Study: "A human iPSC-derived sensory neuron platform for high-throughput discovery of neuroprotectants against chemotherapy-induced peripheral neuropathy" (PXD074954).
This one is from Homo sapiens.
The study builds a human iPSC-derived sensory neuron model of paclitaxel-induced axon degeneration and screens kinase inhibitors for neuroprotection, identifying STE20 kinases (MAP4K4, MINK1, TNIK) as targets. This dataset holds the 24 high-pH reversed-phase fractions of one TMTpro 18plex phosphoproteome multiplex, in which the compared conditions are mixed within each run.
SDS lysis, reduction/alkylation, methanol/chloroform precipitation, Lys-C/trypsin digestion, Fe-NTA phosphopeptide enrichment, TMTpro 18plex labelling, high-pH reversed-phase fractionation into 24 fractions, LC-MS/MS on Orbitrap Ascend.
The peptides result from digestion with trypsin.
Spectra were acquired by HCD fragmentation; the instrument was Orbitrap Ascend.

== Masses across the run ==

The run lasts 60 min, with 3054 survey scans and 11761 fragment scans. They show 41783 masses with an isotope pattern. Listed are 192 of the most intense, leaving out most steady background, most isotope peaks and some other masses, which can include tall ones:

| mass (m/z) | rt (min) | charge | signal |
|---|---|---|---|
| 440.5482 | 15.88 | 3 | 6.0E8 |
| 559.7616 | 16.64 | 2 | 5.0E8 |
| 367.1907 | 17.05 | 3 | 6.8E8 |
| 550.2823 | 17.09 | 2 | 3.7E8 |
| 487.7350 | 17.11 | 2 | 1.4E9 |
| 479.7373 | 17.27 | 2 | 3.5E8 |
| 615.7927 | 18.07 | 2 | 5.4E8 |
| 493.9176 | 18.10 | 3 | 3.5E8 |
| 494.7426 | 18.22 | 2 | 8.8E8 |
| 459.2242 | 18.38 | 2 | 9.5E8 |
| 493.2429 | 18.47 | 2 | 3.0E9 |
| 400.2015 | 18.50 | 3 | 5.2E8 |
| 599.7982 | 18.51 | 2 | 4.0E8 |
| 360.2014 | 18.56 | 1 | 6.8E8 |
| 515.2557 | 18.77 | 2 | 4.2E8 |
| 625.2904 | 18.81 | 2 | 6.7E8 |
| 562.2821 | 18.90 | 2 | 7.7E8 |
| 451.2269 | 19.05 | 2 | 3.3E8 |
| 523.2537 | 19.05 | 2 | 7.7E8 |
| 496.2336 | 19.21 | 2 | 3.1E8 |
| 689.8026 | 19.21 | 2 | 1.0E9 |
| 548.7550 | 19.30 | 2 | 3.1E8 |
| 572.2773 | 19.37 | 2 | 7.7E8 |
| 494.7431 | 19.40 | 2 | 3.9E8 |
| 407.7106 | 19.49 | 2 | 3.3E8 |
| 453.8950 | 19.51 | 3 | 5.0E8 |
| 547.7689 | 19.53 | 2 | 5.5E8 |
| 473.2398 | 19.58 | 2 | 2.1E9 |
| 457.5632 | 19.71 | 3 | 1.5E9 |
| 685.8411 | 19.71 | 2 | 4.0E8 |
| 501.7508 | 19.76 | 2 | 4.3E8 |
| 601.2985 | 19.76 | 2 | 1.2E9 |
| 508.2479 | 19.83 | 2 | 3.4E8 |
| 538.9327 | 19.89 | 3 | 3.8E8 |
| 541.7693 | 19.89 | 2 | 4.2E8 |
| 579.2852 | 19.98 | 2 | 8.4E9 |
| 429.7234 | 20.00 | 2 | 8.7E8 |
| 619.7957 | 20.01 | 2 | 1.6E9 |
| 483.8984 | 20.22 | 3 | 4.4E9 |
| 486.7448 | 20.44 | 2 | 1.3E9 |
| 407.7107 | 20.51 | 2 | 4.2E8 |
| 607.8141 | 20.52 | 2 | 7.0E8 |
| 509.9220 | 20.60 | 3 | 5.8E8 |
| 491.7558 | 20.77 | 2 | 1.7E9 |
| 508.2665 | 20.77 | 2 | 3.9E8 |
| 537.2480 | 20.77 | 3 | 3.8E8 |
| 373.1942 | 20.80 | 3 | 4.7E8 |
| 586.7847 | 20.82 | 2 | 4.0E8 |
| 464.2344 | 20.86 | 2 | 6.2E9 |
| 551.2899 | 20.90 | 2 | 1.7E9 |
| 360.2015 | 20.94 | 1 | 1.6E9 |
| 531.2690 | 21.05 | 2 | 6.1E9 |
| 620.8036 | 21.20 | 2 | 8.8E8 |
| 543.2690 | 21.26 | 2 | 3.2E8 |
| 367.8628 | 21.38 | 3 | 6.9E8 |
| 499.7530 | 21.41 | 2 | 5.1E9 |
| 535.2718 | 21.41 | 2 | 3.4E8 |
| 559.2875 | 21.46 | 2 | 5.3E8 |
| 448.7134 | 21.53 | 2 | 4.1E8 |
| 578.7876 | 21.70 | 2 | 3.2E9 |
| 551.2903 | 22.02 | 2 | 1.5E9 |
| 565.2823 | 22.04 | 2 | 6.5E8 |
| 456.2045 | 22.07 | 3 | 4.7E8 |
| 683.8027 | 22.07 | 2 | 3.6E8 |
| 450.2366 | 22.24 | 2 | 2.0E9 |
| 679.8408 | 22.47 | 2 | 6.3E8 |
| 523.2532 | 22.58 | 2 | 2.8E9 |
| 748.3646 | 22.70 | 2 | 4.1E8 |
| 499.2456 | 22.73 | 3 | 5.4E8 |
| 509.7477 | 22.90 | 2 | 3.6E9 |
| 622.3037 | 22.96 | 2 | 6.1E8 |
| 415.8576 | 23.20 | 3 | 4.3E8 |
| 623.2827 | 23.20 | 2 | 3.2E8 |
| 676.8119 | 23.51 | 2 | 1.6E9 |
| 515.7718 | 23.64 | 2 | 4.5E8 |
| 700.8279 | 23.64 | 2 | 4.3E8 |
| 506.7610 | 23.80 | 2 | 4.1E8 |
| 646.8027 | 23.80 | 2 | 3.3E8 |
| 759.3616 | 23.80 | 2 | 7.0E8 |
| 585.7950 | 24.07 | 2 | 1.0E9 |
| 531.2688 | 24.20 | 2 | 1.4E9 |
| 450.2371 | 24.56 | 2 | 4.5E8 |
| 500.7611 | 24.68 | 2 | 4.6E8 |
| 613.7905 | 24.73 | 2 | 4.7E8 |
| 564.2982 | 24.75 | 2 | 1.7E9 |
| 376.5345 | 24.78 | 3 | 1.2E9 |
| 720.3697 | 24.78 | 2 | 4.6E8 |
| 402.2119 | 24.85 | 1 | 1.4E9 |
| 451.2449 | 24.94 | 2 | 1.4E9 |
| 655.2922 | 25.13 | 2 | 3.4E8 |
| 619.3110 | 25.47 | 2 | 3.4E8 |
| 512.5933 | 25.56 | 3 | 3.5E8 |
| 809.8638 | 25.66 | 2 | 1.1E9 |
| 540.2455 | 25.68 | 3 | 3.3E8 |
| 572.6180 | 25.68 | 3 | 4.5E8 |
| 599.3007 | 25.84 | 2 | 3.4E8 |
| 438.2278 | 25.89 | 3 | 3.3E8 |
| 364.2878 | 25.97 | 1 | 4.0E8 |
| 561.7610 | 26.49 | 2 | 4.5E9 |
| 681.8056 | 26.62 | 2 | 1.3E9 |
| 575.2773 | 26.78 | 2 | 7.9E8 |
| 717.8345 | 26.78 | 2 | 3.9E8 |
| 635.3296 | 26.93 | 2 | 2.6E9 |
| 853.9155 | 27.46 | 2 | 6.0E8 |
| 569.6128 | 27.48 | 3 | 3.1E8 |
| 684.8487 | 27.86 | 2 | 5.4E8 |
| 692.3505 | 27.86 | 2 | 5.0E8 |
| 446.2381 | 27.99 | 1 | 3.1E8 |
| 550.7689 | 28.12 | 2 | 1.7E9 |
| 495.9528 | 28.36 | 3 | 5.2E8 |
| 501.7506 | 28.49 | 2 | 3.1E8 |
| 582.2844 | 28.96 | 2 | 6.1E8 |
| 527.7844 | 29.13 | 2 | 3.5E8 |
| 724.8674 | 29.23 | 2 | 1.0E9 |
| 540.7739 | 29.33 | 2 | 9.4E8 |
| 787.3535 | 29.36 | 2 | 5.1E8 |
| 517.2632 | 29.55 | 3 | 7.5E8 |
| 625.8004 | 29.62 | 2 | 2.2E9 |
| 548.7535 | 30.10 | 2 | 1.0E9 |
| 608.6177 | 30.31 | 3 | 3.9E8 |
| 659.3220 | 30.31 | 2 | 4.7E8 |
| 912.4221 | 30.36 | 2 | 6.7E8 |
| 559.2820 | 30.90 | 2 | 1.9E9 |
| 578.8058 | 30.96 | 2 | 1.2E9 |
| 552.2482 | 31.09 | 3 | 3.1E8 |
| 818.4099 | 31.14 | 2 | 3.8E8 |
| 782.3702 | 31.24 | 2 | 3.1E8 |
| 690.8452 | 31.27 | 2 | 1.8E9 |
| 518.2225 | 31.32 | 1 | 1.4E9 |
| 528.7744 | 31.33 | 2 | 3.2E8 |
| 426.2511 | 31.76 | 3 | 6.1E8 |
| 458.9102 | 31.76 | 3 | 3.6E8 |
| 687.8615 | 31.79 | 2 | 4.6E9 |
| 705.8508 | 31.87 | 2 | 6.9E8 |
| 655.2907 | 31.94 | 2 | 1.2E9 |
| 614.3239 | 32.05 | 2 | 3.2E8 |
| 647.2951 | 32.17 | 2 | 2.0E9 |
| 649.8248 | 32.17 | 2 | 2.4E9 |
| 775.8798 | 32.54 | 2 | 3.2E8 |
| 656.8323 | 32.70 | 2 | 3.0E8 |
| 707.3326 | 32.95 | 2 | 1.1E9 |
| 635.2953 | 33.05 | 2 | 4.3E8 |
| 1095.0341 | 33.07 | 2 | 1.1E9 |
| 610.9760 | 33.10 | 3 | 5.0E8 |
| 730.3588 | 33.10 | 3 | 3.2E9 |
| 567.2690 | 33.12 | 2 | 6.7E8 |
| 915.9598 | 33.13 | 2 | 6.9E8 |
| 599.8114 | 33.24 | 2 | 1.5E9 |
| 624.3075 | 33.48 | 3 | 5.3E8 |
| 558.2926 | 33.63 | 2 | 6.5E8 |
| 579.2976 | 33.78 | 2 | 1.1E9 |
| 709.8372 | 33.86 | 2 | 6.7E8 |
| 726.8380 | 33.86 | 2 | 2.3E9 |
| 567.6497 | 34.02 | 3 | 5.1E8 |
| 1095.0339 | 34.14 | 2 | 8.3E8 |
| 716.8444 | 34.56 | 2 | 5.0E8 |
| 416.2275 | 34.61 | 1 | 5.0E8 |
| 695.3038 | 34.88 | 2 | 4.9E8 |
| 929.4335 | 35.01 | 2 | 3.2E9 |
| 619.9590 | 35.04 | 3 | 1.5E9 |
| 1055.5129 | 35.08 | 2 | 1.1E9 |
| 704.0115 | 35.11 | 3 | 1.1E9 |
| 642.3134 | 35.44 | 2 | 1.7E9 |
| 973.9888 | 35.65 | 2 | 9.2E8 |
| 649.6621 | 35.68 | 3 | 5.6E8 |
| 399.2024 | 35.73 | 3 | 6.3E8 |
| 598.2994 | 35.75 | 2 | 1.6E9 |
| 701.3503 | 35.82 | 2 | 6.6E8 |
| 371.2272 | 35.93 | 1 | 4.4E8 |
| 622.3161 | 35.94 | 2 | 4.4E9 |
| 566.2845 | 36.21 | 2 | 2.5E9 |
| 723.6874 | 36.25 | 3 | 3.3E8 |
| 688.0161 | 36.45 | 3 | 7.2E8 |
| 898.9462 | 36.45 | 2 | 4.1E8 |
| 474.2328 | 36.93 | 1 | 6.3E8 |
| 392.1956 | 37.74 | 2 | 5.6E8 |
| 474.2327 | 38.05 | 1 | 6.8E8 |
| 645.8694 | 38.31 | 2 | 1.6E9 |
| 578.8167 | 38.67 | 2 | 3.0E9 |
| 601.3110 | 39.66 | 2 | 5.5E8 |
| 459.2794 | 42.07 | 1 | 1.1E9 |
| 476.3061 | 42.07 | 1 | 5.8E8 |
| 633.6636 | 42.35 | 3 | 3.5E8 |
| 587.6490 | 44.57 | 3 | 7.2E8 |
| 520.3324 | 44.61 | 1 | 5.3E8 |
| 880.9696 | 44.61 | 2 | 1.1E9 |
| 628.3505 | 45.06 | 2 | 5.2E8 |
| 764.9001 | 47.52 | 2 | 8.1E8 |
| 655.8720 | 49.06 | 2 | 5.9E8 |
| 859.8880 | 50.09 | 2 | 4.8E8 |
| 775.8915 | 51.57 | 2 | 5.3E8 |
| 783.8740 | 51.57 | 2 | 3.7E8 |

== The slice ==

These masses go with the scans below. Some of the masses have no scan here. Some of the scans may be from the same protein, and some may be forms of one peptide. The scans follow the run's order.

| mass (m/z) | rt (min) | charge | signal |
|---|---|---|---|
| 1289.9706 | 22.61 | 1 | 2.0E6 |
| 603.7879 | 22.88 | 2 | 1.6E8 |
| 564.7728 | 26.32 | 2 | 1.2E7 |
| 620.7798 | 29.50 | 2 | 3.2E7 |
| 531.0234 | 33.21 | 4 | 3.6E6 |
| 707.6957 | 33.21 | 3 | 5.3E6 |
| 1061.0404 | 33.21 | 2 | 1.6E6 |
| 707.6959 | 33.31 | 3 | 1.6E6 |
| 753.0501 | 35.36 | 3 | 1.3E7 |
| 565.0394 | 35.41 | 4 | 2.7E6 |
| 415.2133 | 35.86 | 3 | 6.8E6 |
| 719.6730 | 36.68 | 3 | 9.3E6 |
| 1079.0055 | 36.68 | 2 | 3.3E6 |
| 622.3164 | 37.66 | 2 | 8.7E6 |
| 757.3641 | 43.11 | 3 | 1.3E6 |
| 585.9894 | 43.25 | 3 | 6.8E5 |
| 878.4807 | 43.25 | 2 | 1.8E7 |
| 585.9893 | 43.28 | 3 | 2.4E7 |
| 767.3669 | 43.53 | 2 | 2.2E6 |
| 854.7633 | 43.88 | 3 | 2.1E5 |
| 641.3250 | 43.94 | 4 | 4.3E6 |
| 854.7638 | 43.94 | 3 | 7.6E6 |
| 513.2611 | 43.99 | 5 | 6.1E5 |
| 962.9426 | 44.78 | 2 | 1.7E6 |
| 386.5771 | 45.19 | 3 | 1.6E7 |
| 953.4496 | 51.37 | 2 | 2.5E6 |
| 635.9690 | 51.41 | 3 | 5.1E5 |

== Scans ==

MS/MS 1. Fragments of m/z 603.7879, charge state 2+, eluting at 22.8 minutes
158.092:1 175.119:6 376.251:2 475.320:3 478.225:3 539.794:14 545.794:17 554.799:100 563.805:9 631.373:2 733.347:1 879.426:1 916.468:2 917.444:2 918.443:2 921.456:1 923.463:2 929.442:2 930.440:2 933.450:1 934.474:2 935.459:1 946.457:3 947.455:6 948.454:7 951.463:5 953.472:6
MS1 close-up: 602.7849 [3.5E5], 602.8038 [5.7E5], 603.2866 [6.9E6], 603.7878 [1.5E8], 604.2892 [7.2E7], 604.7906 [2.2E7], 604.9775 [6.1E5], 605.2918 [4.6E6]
Annotated peaks:
| m/z | ion |
|---|---|
| 175.119 | y1 |
| 478.225 | y4 |
| 376.251 | b1 |
| 475.320 | b2 |
| 158.092 | y1-NH3 |
| 733.347 | y7-H3PO4 |
| 631.373 | b4-H3PO4 |
| 934.474 | b7-H3PO4 |
| 554.799 | prec-H3PO4++ |
Best match: [TMTpro]-AVSS[Phospho]SSER (confidence 50%); else [TMTpro]-AVS[Phospho]SSSER (confidence 45%)
These differ only in where the modification sits.
Source protein: Phosphatidylinositol-3-phosphate phosphatase MTMR1 (MTMR1, Q13613)

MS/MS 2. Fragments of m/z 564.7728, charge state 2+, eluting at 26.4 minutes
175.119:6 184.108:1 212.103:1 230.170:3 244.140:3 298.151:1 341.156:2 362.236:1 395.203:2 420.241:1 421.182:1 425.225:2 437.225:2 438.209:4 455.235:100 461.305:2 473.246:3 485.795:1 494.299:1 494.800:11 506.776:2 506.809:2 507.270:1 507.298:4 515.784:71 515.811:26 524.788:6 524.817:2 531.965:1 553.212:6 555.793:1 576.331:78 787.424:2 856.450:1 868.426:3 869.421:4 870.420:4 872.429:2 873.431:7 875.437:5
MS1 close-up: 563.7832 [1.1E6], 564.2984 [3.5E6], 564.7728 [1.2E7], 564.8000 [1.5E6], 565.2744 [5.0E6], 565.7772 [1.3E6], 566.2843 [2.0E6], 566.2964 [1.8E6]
Annotated peaks:
| m/z | ion |
|---|---|
| 175.119 | y1 |
| 553.212 | y4 |
| 362.236 | b1 |
| 461.305 | b2 |
| 576.331 | b3 |
| 787.424 | b5 |
| 244.140 | y2-H3PO4 |
| 455.235 | y4-H3PO4 |
| 856.450 | b6-H3PO4 |
| 515.784 | prec-H3PO4++ |
| 184.108 | internal PN-CO |
| 212.103 | internal PN |
Best match: [TMTpro]-GVDPNS[Phospho]R (confidence 95%)
Source protein: Jupiter microtubule associated homolog 1 (JPT1, Q9UK76)

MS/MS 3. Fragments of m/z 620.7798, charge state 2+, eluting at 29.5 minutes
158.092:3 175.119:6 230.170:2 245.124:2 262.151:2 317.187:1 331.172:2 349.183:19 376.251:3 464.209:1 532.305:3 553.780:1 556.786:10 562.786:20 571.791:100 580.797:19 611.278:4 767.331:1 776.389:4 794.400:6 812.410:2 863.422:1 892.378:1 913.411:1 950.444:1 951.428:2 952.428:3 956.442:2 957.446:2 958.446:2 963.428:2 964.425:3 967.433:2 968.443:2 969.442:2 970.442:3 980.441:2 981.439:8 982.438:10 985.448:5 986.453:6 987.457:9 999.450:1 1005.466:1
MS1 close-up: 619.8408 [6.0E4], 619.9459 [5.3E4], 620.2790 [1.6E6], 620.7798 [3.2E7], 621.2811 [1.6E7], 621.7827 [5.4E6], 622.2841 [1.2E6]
Annotated peaks:
| m/z | ion |
|---|---|
| 175.119 | y1 |
| 262.151 | y2 |
| 349.183 | y3 |
| 464.209 | y4 |
| 611.278 | y5 |
| 376.251 | b1 |
| 892.378 | b5 |
| 158.092 | y1-NH3 |
| 245.124 | y2-NH3 |
| 331.172 | y3-H2O |
| 767.331 | y7-H3PO4 |
| 532.305 | b3-H3PO4 |
| 794.400 | b5-H3PO4 |
| 571.791 | prec-H3PO4++ |
Best match: [TMTpro]-ASS[Phospho]FDSSR (confidence 50%); else [TMTpro]-AS[Phospho]SFDSSR (confidence 45%)
These differ only in where the modification sits.
Source protein: Pecanex-like protein 1 (PCNX1, Q96RV3)

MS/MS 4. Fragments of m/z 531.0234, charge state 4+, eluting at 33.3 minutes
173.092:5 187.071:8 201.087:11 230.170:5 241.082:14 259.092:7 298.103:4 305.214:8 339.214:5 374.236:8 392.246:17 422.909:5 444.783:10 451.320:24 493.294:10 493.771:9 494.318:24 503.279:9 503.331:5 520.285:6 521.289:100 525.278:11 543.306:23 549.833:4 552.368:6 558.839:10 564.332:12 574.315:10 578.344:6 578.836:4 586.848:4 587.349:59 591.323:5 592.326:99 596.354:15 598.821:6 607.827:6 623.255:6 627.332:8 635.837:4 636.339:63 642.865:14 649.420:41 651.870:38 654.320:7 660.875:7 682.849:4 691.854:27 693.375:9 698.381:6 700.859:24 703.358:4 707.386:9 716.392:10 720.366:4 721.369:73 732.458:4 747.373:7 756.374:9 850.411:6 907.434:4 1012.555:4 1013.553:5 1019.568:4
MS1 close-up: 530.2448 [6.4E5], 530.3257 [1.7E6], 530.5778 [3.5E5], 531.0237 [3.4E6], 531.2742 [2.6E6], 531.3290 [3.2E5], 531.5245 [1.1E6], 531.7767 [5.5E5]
Annotated peaks:
| m/z | ion |
|---|---|
| 451.320 | y1 |
| 552.368 | y2 |
| 649.420 | y3 |
| 493.771 | y5++ |
| 543.306 | y6++ |
| 607.827 | y7++ |
| 636.339 | y8++ |
| 700.859 | y9++ |
| 392.246 | b1 |
| 521.289 | b2 |
| 592.326 | b3 |
| 721.369 | b4 |
| 850.411 | b5 |
| 907.434 | b6 |
| 732.458 | y4-H3PO4 |
| 444.783 | y5-H3PO4++ |
| 494.318 | y6-H3PO4++ |
| 558.839 | y7-H3PO4++ |
| 598.821 | y7-H2O++ |
| 587.349 | y8-H3PO4++ |
| 627.332 | y8-H2O++ |
| 651.870 | y9-H3PO4++ |
| 691.854 | y9-H2O++ |
| 716.392 | y10-H3PO4++ |
| 756.374 | y10-H2O++ |
| 503.279 | b2-H2O |
| 574.315 | b3-H2O |
| 703.358 | b4-H2O |
| 493.294 | a2 |
| 564.332 | a3 |
| 693.375 | a4 |
| 173.092 | internal EA-CO |
| 187.071 | internal EG |
| 201.087 | internal EA |
| 241.082 | internal EE-H2O |
| 259.092 | internal EE |
| 305.214 | whole tag |
Best match: [TMTpro]-SEAEEGEVRT[Phospho]PTK[TMTpro] (confidence 99%)
Source protein: Band 4.1-like protein 1 (EPB41L1, Q9H4G0)

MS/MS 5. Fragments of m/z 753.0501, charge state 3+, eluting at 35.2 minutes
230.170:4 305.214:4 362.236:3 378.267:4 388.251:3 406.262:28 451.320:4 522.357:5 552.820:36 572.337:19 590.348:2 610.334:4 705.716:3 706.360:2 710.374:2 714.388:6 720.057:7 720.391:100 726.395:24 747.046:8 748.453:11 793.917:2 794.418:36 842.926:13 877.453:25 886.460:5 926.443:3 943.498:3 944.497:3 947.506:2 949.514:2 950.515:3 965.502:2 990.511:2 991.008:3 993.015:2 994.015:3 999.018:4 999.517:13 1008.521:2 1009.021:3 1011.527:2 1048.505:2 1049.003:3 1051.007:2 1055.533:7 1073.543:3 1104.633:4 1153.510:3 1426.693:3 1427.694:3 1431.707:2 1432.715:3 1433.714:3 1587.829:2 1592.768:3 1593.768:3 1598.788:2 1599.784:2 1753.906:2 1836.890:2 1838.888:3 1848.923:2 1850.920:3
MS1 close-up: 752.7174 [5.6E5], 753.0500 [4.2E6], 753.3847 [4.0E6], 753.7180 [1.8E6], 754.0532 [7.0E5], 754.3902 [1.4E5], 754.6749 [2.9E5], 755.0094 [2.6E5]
Annotated peaks:
| m/z | ion |
|---|---|
| 451.320 | y1 |
| 522.357 | y2 |
| 748.453 | y4 |
| 1104.633 | y7 |
| 552.820 | y7++ |
| 610.334 | y8++ |
| 710.374 | y10++ |
| 1587.829 | y12 |
| 794.418 | y12++ |
| 926.443 | y14++ |
| 406.262 | b1 |
| 1153.510 | b8 |
| 1753.906 | y14-H3PO4 |
| 877.453 | y14-H3PO4++ |
| 572.337 | b3-H3PO4 |
| 1055.533 | b8-H3PO4 |
| 706.360 | b11-H3PO4++ |
| 378.267 | a1 |
| 720.391 | prec-H3PO4+++ |
| 747.046 | prec-H2O+++ |
| 305.214 | whole tag |
Best match: [TMTpro]-TPS[Phospho]PAAEDAREPEAK[TMTpro] (confidence 99%)
Source protein: Symplekin (SYMPK, Q92797)

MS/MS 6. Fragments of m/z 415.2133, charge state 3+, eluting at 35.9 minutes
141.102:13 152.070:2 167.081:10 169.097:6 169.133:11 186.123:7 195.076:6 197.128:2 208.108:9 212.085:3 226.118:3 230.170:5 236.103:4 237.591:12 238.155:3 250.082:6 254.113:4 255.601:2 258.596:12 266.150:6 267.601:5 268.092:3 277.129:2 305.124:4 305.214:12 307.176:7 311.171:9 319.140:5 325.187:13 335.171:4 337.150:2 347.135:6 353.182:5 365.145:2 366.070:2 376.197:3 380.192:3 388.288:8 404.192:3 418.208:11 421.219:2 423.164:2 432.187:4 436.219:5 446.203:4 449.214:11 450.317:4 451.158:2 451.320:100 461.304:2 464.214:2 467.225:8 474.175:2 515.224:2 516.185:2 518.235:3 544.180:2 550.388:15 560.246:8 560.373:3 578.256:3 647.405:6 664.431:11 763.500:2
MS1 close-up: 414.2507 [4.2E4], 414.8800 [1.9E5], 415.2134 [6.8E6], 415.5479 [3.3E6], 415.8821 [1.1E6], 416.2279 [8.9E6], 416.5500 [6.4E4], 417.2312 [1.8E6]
Annotated peaks:
| m/z | ion |
|---|---|
| 451.320 | y1 |
| 550.388 | y2 |
| 664.431 | y3 |
| 763.500 | y4 |
| 647.405 | y3-NH3 |
| 366.070 | b3-H2O |
| 311.171 | internal PVN |
| 451.158 | internal SS[Phospho]PV |
| 305.214 | whole tag |
Best match: [Acetyl]-SSS[Phospho]PVNVK[TMTpro] (confidence 60%); else [Acetyl]-SS[Phospho]SPVNVK[TMTpro] (confidence 20%); else [Acetyl]-S[Phospho]SSPVNVK[TMTpro] (confidence 15%)
These differ only in where the modification sits.
Source protein: Heterogeneous nuclear ribonucleoprotein U (HNRNPU, Q00839)

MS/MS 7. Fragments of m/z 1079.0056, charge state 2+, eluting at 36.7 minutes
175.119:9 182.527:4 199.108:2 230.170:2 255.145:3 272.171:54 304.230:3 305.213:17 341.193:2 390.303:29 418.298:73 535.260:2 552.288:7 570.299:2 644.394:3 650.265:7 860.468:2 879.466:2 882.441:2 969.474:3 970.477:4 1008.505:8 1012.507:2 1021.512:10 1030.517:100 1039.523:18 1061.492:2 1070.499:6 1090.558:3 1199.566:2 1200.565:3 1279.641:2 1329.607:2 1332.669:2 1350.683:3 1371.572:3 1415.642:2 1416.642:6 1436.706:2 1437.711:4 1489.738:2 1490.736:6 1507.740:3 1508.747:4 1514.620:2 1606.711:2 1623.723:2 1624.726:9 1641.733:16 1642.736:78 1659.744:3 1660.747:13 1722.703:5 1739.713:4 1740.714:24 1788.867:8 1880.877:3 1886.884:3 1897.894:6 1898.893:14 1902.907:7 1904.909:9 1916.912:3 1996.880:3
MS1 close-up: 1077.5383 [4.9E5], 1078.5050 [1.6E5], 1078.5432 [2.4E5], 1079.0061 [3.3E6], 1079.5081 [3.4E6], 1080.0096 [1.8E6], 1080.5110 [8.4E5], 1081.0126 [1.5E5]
Annotated peaks:
| m/z | ion |
|---|---|
| 175.119 | y1 |
| 272.171 | y2 |
| 650.265 | y5 |
| 1739.713 | y16 |
| 418.298 | b1 |
| 644.394 | b3 |
| 860.468 | b5 |
| 1090.558 | b7 |
| 1436.706 | b11 |
| 1507.740 | b12 |
| 255.145 | y2-NH3 |
| 341.193 | y3-H3PO4 |
| 552.288 | y5-H3PO4 |
| 882.441 | y9-H3PO4 |
| 969.474 | y10-H3PO4 |
| 1199.566 | y12-H3PO4 |
| 1415.642 | y14-H3PO4 |
| 1641.733 | y16-H3PO4 |
| 1489.738 | b12-H2O |
| 390.303 | a1 |
| 1070.499 | prec-NH3++ |
| 305.213 | whole tag |
| 1200.565 | y12-H3PO4 M+1 |
| 1437.711 | b11 M+1 |
| 1508.747 | b12 M+1 |
Best match: [TMTpro]-IPESETESTASAPNS[Phospho]PR (confidence 99%)
Source protein: Son of sevenless homolog 1 (SOS1, Q07889)

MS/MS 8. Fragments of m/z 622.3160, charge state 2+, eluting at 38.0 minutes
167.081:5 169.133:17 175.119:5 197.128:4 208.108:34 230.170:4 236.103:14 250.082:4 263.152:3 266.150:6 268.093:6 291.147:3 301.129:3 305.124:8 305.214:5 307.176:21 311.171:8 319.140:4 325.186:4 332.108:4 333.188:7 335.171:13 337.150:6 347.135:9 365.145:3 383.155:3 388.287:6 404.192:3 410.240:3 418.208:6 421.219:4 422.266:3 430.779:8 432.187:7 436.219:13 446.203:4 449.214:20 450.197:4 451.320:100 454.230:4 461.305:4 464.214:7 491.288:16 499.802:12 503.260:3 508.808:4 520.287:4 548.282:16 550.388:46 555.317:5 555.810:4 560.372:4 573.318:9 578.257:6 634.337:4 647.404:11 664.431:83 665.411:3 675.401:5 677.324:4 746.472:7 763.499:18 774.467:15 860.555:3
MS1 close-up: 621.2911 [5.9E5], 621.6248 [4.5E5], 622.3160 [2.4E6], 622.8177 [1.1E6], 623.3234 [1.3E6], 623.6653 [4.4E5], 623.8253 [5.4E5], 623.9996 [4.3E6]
Annotated peaks:
| m/z | ion |
|---|---|
| 451.320 | y1 |
| 550.388 | y2 |
| 664.431 | y3 |
| 763.499 | y4 |
| 860.555 | y5 |
| 430.779 | y5++ |
| 647.404 | y3-NH3 |
| 746.472 | y4-NH3 |
| 422.266 | y5-NH3++ |
| 508.808 | y7-H3PO4++ |
| 383.155 | b4-H3PO4 |
| 169.133 | internal PV-CO |
| 197.128 | internal PV |
| 311.171 | internal PVN |
| 410.240 | internal PVNV |
| 305.214 | whole tag |
Best match: [Acetyl]-SSS[Phospho]PVNVK[TMTpro] (confidence 80%); else [Acetyl]-SS[Phospho]SPVNVK[TMTpro] (confidence 15%)
These differ only in where the modification sits.
Source protein: Heterogeneous nuclear ribonucleoprotein U (HNRNPU, Q00839)

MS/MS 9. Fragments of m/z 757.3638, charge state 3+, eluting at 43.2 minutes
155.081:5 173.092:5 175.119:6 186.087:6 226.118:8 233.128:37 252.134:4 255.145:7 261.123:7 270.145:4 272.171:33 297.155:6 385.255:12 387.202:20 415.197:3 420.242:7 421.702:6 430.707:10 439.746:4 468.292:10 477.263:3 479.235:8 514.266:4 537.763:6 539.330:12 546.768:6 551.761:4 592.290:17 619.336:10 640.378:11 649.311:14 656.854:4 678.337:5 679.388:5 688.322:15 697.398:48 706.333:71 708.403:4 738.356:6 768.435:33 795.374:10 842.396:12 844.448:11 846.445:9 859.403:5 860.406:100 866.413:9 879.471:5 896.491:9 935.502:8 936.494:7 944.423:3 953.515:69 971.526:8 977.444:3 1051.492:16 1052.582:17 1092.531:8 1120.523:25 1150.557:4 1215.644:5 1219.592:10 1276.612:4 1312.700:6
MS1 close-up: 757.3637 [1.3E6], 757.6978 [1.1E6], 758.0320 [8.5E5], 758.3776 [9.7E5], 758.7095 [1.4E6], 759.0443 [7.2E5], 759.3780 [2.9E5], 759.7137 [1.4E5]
Annotated peaks:
| m/z | ion |
|---|---|
| 175.119 | y1 |
| 420.242 | b1 |
| 678.337 | b4 |
| 977.444 | b7 |
| 1120.523 | y10-H2O |
Best match: [TMTpro]-DSNGPSDPGGGIEMSEFIR with an M+1 precursor (confidence 40%)
Source protein: Pecanex-like protein 1 (PCNX1, Q96RV3), if the peptide is right

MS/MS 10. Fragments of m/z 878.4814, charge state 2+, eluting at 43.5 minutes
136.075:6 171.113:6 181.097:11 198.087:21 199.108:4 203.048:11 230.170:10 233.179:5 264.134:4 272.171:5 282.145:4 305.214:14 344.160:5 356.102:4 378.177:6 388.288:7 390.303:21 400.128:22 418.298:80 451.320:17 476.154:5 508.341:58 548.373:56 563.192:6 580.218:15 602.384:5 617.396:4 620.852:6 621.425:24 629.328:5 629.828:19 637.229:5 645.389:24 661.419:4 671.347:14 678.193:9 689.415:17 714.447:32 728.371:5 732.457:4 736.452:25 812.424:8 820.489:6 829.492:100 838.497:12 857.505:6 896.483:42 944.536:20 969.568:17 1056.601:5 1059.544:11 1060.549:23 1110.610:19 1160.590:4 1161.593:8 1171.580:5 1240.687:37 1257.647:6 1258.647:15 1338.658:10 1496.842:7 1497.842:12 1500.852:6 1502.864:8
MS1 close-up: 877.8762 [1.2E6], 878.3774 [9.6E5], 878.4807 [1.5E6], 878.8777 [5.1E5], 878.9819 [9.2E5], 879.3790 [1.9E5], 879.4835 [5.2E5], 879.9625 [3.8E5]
Annotated peaks:
| m/z | ion |
|---|---|
| 451.320 | y1 |
| 548.373 | y2 |
| 812.424 | y4 |
| 1338.658 | y10 |
| 418.298 | b1 |
| 602.384 | b3 |
| 689.415 | b4 |
| 857.505 | b6 |
| 944.536 | b7 |
| 617.396 | y3-H3PO4 |
| 714.447 | y4-H3PO4 |
| 969.568 | y7-H3PO4 |
| 1056.601 | y8-H3PO4 |
| 1240.687 | y10-H3PO4 |
| 620.852 | y10-H3PO4++ |
| 1110.610 | b9-H3PO4 |
| 390.303 | a1 |
| 661.419 | a4 |
| 829.492 | prec-H3PO4++ |
| 305.214 | whole tag |
Best match: [TMTpro]-LPSSPASPS[Phospho]PK[TMTpro] (confidence 99%)
Source protein: Band 4.1-like protein 1 (EPB41L1, Q9H4G0)

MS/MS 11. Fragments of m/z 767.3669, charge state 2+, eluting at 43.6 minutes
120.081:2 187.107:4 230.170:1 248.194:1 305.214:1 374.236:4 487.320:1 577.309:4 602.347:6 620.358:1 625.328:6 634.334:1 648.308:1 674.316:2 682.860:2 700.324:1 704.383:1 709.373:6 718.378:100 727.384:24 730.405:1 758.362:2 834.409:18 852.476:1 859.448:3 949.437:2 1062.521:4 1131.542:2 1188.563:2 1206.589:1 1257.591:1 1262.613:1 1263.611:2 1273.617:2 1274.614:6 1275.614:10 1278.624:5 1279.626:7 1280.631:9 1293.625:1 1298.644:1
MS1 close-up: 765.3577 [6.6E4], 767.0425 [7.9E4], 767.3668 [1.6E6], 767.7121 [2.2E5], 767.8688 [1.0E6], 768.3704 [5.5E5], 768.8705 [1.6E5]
Annotated peaks:
| m/z | ion |
|---|---|
| 187.107 | y2 |
| 577.309 | y5 |
| 834.409 | y8 |
| 949.437 | y9 |
| 1062.521 | y10 |
| 700.324 | b3 |
| 674.316 | b9++ |
| 487.320 | b2-H3PO4 |
| 602.347 | b3-H3PO4 |
| 730.405 | b5-H3PO4 |
| 859.448 | b6-H3PO4 |
| 625.328 | b9-H3PO4++ |
| 718.378 | prec-H3PO4++ |
| 758.362 | prec-H2O++ |
| 120.081 | immonium F |
| 305.214 | whole tag |
Best match: [TMTpro]-S[Phospho]LDGAEFSRPA (confidence 99%)
Source protein: Band 4.1-like protein 1 (EPB41L1, Q9H4G0)

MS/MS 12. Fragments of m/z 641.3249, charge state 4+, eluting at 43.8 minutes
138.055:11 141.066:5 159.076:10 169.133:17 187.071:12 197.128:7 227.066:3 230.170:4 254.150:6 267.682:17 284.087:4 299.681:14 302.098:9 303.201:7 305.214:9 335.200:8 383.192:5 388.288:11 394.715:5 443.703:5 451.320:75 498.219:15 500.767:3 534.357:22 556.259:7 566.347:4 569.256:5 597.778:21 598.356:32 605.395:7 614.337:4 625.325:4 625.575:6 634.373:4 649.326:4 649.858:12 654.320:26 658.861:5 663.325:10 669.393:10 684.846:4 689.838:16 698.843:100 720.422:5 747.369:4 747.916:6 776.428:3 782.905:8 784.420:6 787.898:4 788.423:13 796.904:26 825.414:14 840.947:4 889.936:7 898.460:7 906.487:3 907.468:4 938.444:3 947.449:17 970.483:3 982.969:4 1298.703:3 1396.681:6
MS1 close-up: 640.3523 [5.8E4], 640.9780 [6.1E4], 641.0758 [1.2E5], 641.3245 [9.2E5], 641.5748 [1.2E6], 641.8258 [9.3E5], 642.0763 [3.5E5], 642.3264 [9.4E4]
Annotated peaks:
| m/z | ion |
|---|---|
| 451.320 | y1 |
| 598.356 | y2 |
| 299.681 | y2++ |
| 669.393 | y3 |
| 335.200 | y3++ |
| 784.420 | y4 |
| 970.483 | y6 |
| 443.703 | b4++ |
| 556.259 | b6++ |
| 663.325 | b8++ |
| 1396.681 | b9 |
| 698.843 | b9++ |
| 747.369 | b10++ |
| 796.904 | b11++ |
| 825.414 | b12++ |
| 889.936 | b13++ |
| 947.449 | b14++ |
| 982.969 | b15++ |
| 534.357 | y2-CH4SO |
| 267.682 | y2-CH4SO++ |
| 605.395 | y3-CH4SO |
| 303.201 | y3-CH4SO++ |
| 720.422 | y4-CH4SO |
| 906.487 | y6-CH4SO |
| 788.423 | b4-H3PO4 |
| 394.715 | b4-H3PO4++ |
| 597.778 | b7-H2O++ |
| 614.337 | b8-H3PO4++ |
| 654.320 | b8-H2O++ |
| 1298.703 | b9-H3PO4 |
| 649.858 | b9-H3PO4++ |
| 689.838 | b9-H2O++ |
| 747.916 | b11-H3PO4++ |
| 787.898 | b11-H2O++ |
| 776.428 | b12-H3PO4++ |
| 840.947 | b13-H3PO4++ |
| 898.460 | b14-H3PO4++ |
| 938.444 | b14-H2O++ |
| 625.325 | prec-CH4SO++++ |
| 159.076 | internal GE-CO |
| 169.133 | internal PV-CO |
| 187.071 | internal GE |
| 197.128 | internal PV |
| 254.150 | internal PVG |
| 284.087 | internal GED-H2O |
| 302.098 | internal GED |
| 383.192 | internal PVGE |
| 498.219 | internal PVGED |
| 569.256 | internal PVGEDA |
| 305.214 | whole tag |
| 625.575 | prec-CH4SO++++ M+1 |
Best match: [TMTpro]-EERS[Phospho]PQTLAPVGEDAM[Oxidation]K[TMTpro] (confidence 99%)
Source protein: Symplekin (SYMPK, Q92797)

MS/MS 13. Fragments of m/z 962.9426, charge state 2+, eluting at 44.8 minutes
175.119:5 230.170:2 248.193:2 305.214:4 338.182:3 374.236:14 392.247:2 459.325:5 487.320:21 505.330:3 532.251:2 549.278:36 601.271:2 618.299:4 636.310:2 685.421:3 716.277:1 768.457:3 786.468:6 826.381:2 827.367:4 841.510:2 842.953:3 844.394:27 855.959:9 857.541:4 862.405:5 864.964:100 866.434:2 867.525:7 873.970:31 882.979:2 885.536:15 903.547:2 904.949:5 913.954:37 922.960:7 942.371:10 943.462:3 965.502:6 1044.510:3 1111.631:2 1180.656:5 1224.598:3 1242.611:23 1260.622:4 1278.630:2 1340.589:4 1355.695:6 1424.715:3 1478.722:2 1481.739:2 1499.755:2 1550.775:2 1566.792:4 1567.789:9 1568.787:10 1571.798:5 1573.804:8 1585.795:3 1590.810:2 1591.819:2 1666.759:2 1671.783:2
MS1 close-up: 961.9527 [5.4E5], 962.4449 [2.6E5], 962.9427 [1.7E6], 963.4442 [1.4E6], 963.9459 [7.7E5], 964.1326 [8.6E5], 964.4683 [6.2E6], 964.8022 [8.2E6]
Annotated peaks:
| m/z | ion |
|---|---|
| 175.119 | y1 |
| 338.182 | y2 |
| 549.278 | y4 |
| 716.277 | y5 |
| 942.371 | y7 |
| 1340.589 | y11 |
| 532.251 | y4-NH3 |
| 618.299 | y5-H3PO4 |
| 844.394 | y7-H3PO4 |
| 943.462 | y8-H3PO4 |
| 1044.510 | y9-H3PO4 |
| 1242.611 | y11-H3PO4 |
| 1355.695 | y12-H3PO4 |
| 487.320 | b2-H3PO4 |
| 685.421 | b4-H3PO4 |
| 786.468 | b5-H3PO4 |
| 866.434 | b5-H2O |
| 885.536 | b6-H3PO4 |
| 965.502 | b6-H2O |
| 1111.631 | b8-H3PO4 |
| 1278.630 | b9-H3PO4 |
| 913.954 | prec-H3PO4++ |
| 305.214 | whole tag |
Best match: [TMTpro]-S[Phospho]LPTTVPES[Phospho]PNYR (confidence 99%)
Source protein: La-related protein 1 (LARP1, Q6PKG0)

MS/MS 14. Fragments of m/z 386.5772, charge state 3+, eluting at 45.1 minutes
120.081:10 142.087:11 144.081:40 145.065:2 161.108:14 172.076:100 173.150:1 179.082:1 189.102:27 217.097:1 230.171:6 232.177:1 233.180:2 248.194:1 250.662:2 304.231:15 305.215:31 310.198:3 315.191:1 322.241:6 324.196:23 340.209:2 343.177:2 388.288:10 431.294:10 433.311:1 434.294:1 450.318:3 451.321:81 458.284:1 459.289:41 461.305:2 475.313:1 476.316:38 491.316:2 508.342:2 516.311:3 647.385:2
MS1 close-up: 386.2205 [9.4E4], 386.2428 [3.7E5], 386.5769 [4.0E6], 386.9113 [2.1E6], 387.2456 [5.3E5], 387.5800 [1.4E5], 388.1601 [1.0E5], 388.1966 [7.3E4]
Annotated peaks: none
Best match: no confident match

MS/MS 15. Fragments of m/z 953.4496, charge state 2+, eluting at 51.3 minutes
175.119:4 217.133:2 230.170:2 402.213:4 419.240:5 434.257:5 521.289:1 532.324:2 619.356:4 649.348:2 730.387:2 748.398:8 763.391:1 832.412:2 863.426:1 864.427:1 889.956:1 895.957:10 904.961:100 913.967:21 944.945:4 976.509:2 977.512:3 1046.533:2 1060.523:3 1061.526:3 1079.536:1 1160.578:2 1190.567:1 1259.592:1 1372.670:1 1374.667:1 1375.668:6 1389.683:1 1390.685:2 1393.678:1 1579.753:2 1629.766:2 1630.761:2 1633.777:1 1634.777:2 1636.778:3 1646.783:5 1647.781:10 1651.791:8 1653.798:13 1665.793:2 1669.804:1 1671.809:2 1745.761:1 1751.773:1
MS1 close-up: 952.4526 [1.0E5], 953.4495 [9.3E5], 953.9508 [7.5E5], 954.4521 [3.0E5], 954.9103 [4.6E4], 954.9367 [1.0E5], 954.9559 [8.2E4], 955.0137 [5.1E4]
Annotated peaks:
| m/z | ion |
|---|---|
| 175.119 | y1 |
| 419.240 | y3 |
| 532.324 | y4 |
| 619.356 | y5 |
| 748.398 | y6 |
| 863.426 | y7 |
| 976.509 | y8 |
| 434.257 | b1 |
| 521.289 | b2 |
| 649.348 | b3 |
| 763.391 | b4 |
| 402.213 | y3-NH3 |
| 730.387 | y6-H2O |
| 1374.667 | y12-H3PO4 |
| 832.412 | b5-H3PO4 |
| 1060.523 | b7-H3PO4 |
| 1389.683 | b10-H3PO4 |
| 864.427 | y7 M+1 |
| 1061.526 | b7-H3PO4 M+1 |
Best match: [TMTpro]-ESQNS[Phospho]LDESLPFR (confidence 99%)
Source protein: Putative RNA polymerase II subunit B1 CTD phosphatase RPAP2 (RPAP2, Q8IXW5)

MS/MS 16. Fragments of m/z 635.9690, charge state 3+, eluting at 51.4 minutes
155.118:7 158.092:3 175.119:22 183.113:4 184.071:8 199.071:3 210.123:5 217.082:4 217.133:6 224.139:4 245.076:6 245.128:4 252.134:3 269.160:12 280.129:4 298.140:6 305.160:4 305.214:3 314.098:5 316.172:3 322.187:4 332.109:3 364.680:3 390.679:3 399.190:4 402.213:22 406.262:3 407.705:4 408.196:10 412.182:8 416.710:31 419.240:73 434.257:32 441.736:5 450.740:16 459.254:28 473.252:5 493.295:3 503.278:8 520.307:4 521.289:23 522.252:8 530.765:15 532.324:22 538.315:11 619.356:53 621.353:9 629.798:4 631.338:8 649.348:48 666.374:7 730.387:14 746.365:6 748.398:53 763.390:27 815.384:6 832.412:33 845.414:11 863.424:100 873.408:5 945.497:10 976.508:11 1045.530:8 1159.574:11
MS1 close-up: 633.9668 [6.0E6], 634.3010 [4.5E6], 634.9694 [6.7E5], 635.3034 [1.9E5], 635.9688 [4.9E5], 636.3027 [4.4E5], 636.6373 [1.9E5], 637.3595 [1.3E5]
The same neutral mass as scan 15, at another charge and at about the same time. The peaks in common include scan 15's b4, y1, y3, y4, y5, y6, y7 and y8.
Annotated peaks:
| m/z | ion |
|---|---|
| 175.119 | y1 |
| 322.187 | y2 |
| 419.240 | y3 |
| 210.123 | y3++ |
| 532.324 | y4 |
| 619.356 | y5 |
| 748.398 | y6 |
| 863.424 | y7 |
| 976.508 | y8 |
| 434.257 | b1 |
| 521.289 | b2 |
| 649.348 | b3 |
| 763.390 | b4 |
| 158.092 | y1-NH3 |
| 305.160 | y2-NH3 |
| 402.213 | y3-NH3 |
| 730.387 | y6-H2O |
| 845.414 | y7-H2O |
| 1045.530 | y9-H3PO4 |
| 1159.574 | y10-H3PO4 |
| 503.278 | b2-H2O |
| 631.338 | b3-H2O |
| 746.365 | b4-NH3 |
| 832.412 | b5-H3PO4 |
| 945.497 | b6-H3PO4 |
| 406.262 | a1 |
| 493.295 | a2 |
| 621.353 | a3 |
| 199.071 | internal ES-H2O |
| 217.082 | internal ES |
| 217.133 | internal PF-CO |
| 245.076 | internal DE |
| 245.128 | internal PF |
| 314.098 | internal DES-H2O |
| 332.109 | internal DES |
| 305.214 | whole tag |
Best match: [TMTpro]-ESQNS[Phospho]LDESLPFR (confidence 99%)
Source protein: Putative RNA polymerase II subunit B1 CTD phosphatase RPAP2 (RPAP2, Q8IXW5)

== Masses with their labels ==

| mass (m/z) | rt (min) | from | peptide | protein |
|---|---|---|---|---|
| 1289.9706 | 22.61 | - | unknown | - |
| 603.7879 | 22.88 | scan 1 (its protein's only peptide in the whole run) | [TMTpro]-AVSS[Phospho]SSER (site uncertain) | MTMR1 (rests on one peptide) |
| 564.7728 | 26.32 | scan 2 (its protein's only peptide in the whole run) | [TMTpro]-GVDPNS[Phospho]R | JPT1 (rests on one peptide) |
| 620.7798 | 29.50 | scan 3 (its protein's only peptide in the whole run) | [TMTpro]-ASS[Phospho]FDSSR (site uncertain) | PCNX1 (rests on one peptide) |
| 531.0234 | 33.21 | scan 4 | [TMTpro]-SEAEEGEVRT[Phospho]PTK[TMTpro] | EPB41L1 |
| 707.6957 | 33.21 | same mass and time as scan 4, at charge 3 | [TMTpro]-SEAEEGEVRT[Phospho]PTK[TMTpro] | EPB41L1 |
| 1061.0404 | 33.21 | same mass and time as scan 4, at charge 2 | [TMTpro]-SEAEEGEVRT[Phospho]PTK[TMTpro] | EPB41L1 |
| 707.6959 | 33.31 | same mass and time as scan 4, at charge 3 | [TMTpro]-SEAEEGEVRT[Phospho]PTK[TMTpro] | EPB41L1 |
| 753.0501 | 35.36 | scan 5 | [TMTpro]-TPS[Phospho]PAAEDAREPEAK[TMTpro] | SYMPK |
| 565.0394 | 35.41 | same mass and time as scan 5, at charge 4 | [TMTpro]-TPS[Phospho]PAAEDAREPEAK[TMTpro] | SYMPK |
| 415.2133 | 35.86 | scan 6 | [Acetyl]-SSS[Phospho]PVNVK[TMTpro] (site uncertain) | HNRNPU |
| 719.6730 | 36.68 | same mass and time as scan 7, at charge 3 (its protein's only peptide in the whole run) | [TMTpro]-IPESETESTASAPNS[Phospho]PR | SOS1 (rests on one peptide) |
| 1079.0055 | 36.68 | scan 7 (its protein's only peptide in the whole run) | [TMTpro]-IPESETESTASAPNS[Phospho]PR | SOS1 (rests on one peptide) |
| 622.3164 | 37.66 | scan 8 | [Acetyl]-SSS[Phospho]PVNVK[TMTpro] (site uncertain) | HNRNPU |
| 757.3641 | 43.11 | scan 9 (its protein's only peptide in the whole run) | [TMTpro]-DSNGPSDPGGGIEMSEFIR with an M+1 precursor (only a guess) | PCNX1, if the peptide is right (rests on one peptide) |
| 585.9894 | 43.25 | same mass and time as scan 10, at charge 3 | [TMTpro]-LPSSPASPS[Phospho]PK[TMTpro] | EPB41L1 |
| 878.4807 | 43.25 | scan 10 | [TMTpro]-LPSSPASPS[Phospho]PK[TMTpro] | EPB41L1 |
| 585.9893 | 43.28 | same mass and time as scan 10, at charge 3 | [TMTpro]-LPSSPASPS[Phospho]PK[TMTpro] | EPB41L1 |
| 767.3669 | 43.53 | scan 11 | [TMTpro]-S[Phospho]LDGAEFSRPA | EPB41L1 |
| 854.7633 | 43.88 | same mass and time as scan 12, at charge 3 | [TMTpro]-EERS[Phospho]PQTLAPVGEDAM[Oxidation]K[TMTpro] | SYMPK |
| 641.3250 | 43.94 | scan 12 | [TMTpro]-EERS[Phospho]PQTLAPVGEDAM[Oxidation]K[TMTpro] | SYMPK |
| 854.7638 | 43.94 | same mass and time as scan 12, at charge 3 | [TMTpro]-EERS[Phospho]PQTLAPVGEDAM[Oxidation]K[TMTpro] | SYMPK |
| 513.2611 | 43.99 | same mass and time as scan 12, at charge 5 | [TMTpro]-EERS[Phospho]PQTLAPVGEDAM[Oxidation]K[TMTpro] | SYMPK |
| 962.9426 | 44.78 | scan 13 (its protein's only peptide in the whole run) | [TMTpro]-S[Phospho]LPTTVPES[Phospho]PNYR | LARP1 (rests on one peptide) |
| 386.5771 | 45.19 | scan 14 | unknown | - |
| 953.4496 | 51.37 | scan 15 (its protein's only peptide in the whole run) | [TMTpro]-ESQNS[Phospho]LDESLPFR | RPAP2 (rests on one peptide) |
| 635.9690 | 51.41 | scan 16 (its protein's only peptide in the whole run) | [TMTpro]-ESQNS[Phospho]LDESLPFR | RPAP2 (rests on one peptide) |

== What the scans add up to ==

- Scans 4, 10 and 11: 3 peptides of Band 4.1-like protein 1 (EPB41L1, Q9H4G0). These scans cover residues 430-440, 466-478 and 538-548 of its 881 residues.
- Scans 5 and 12: 2 peptides of Symplekin (SYMPK, Q92797). These scans cover residues 1240-1271 of its 1274 residues.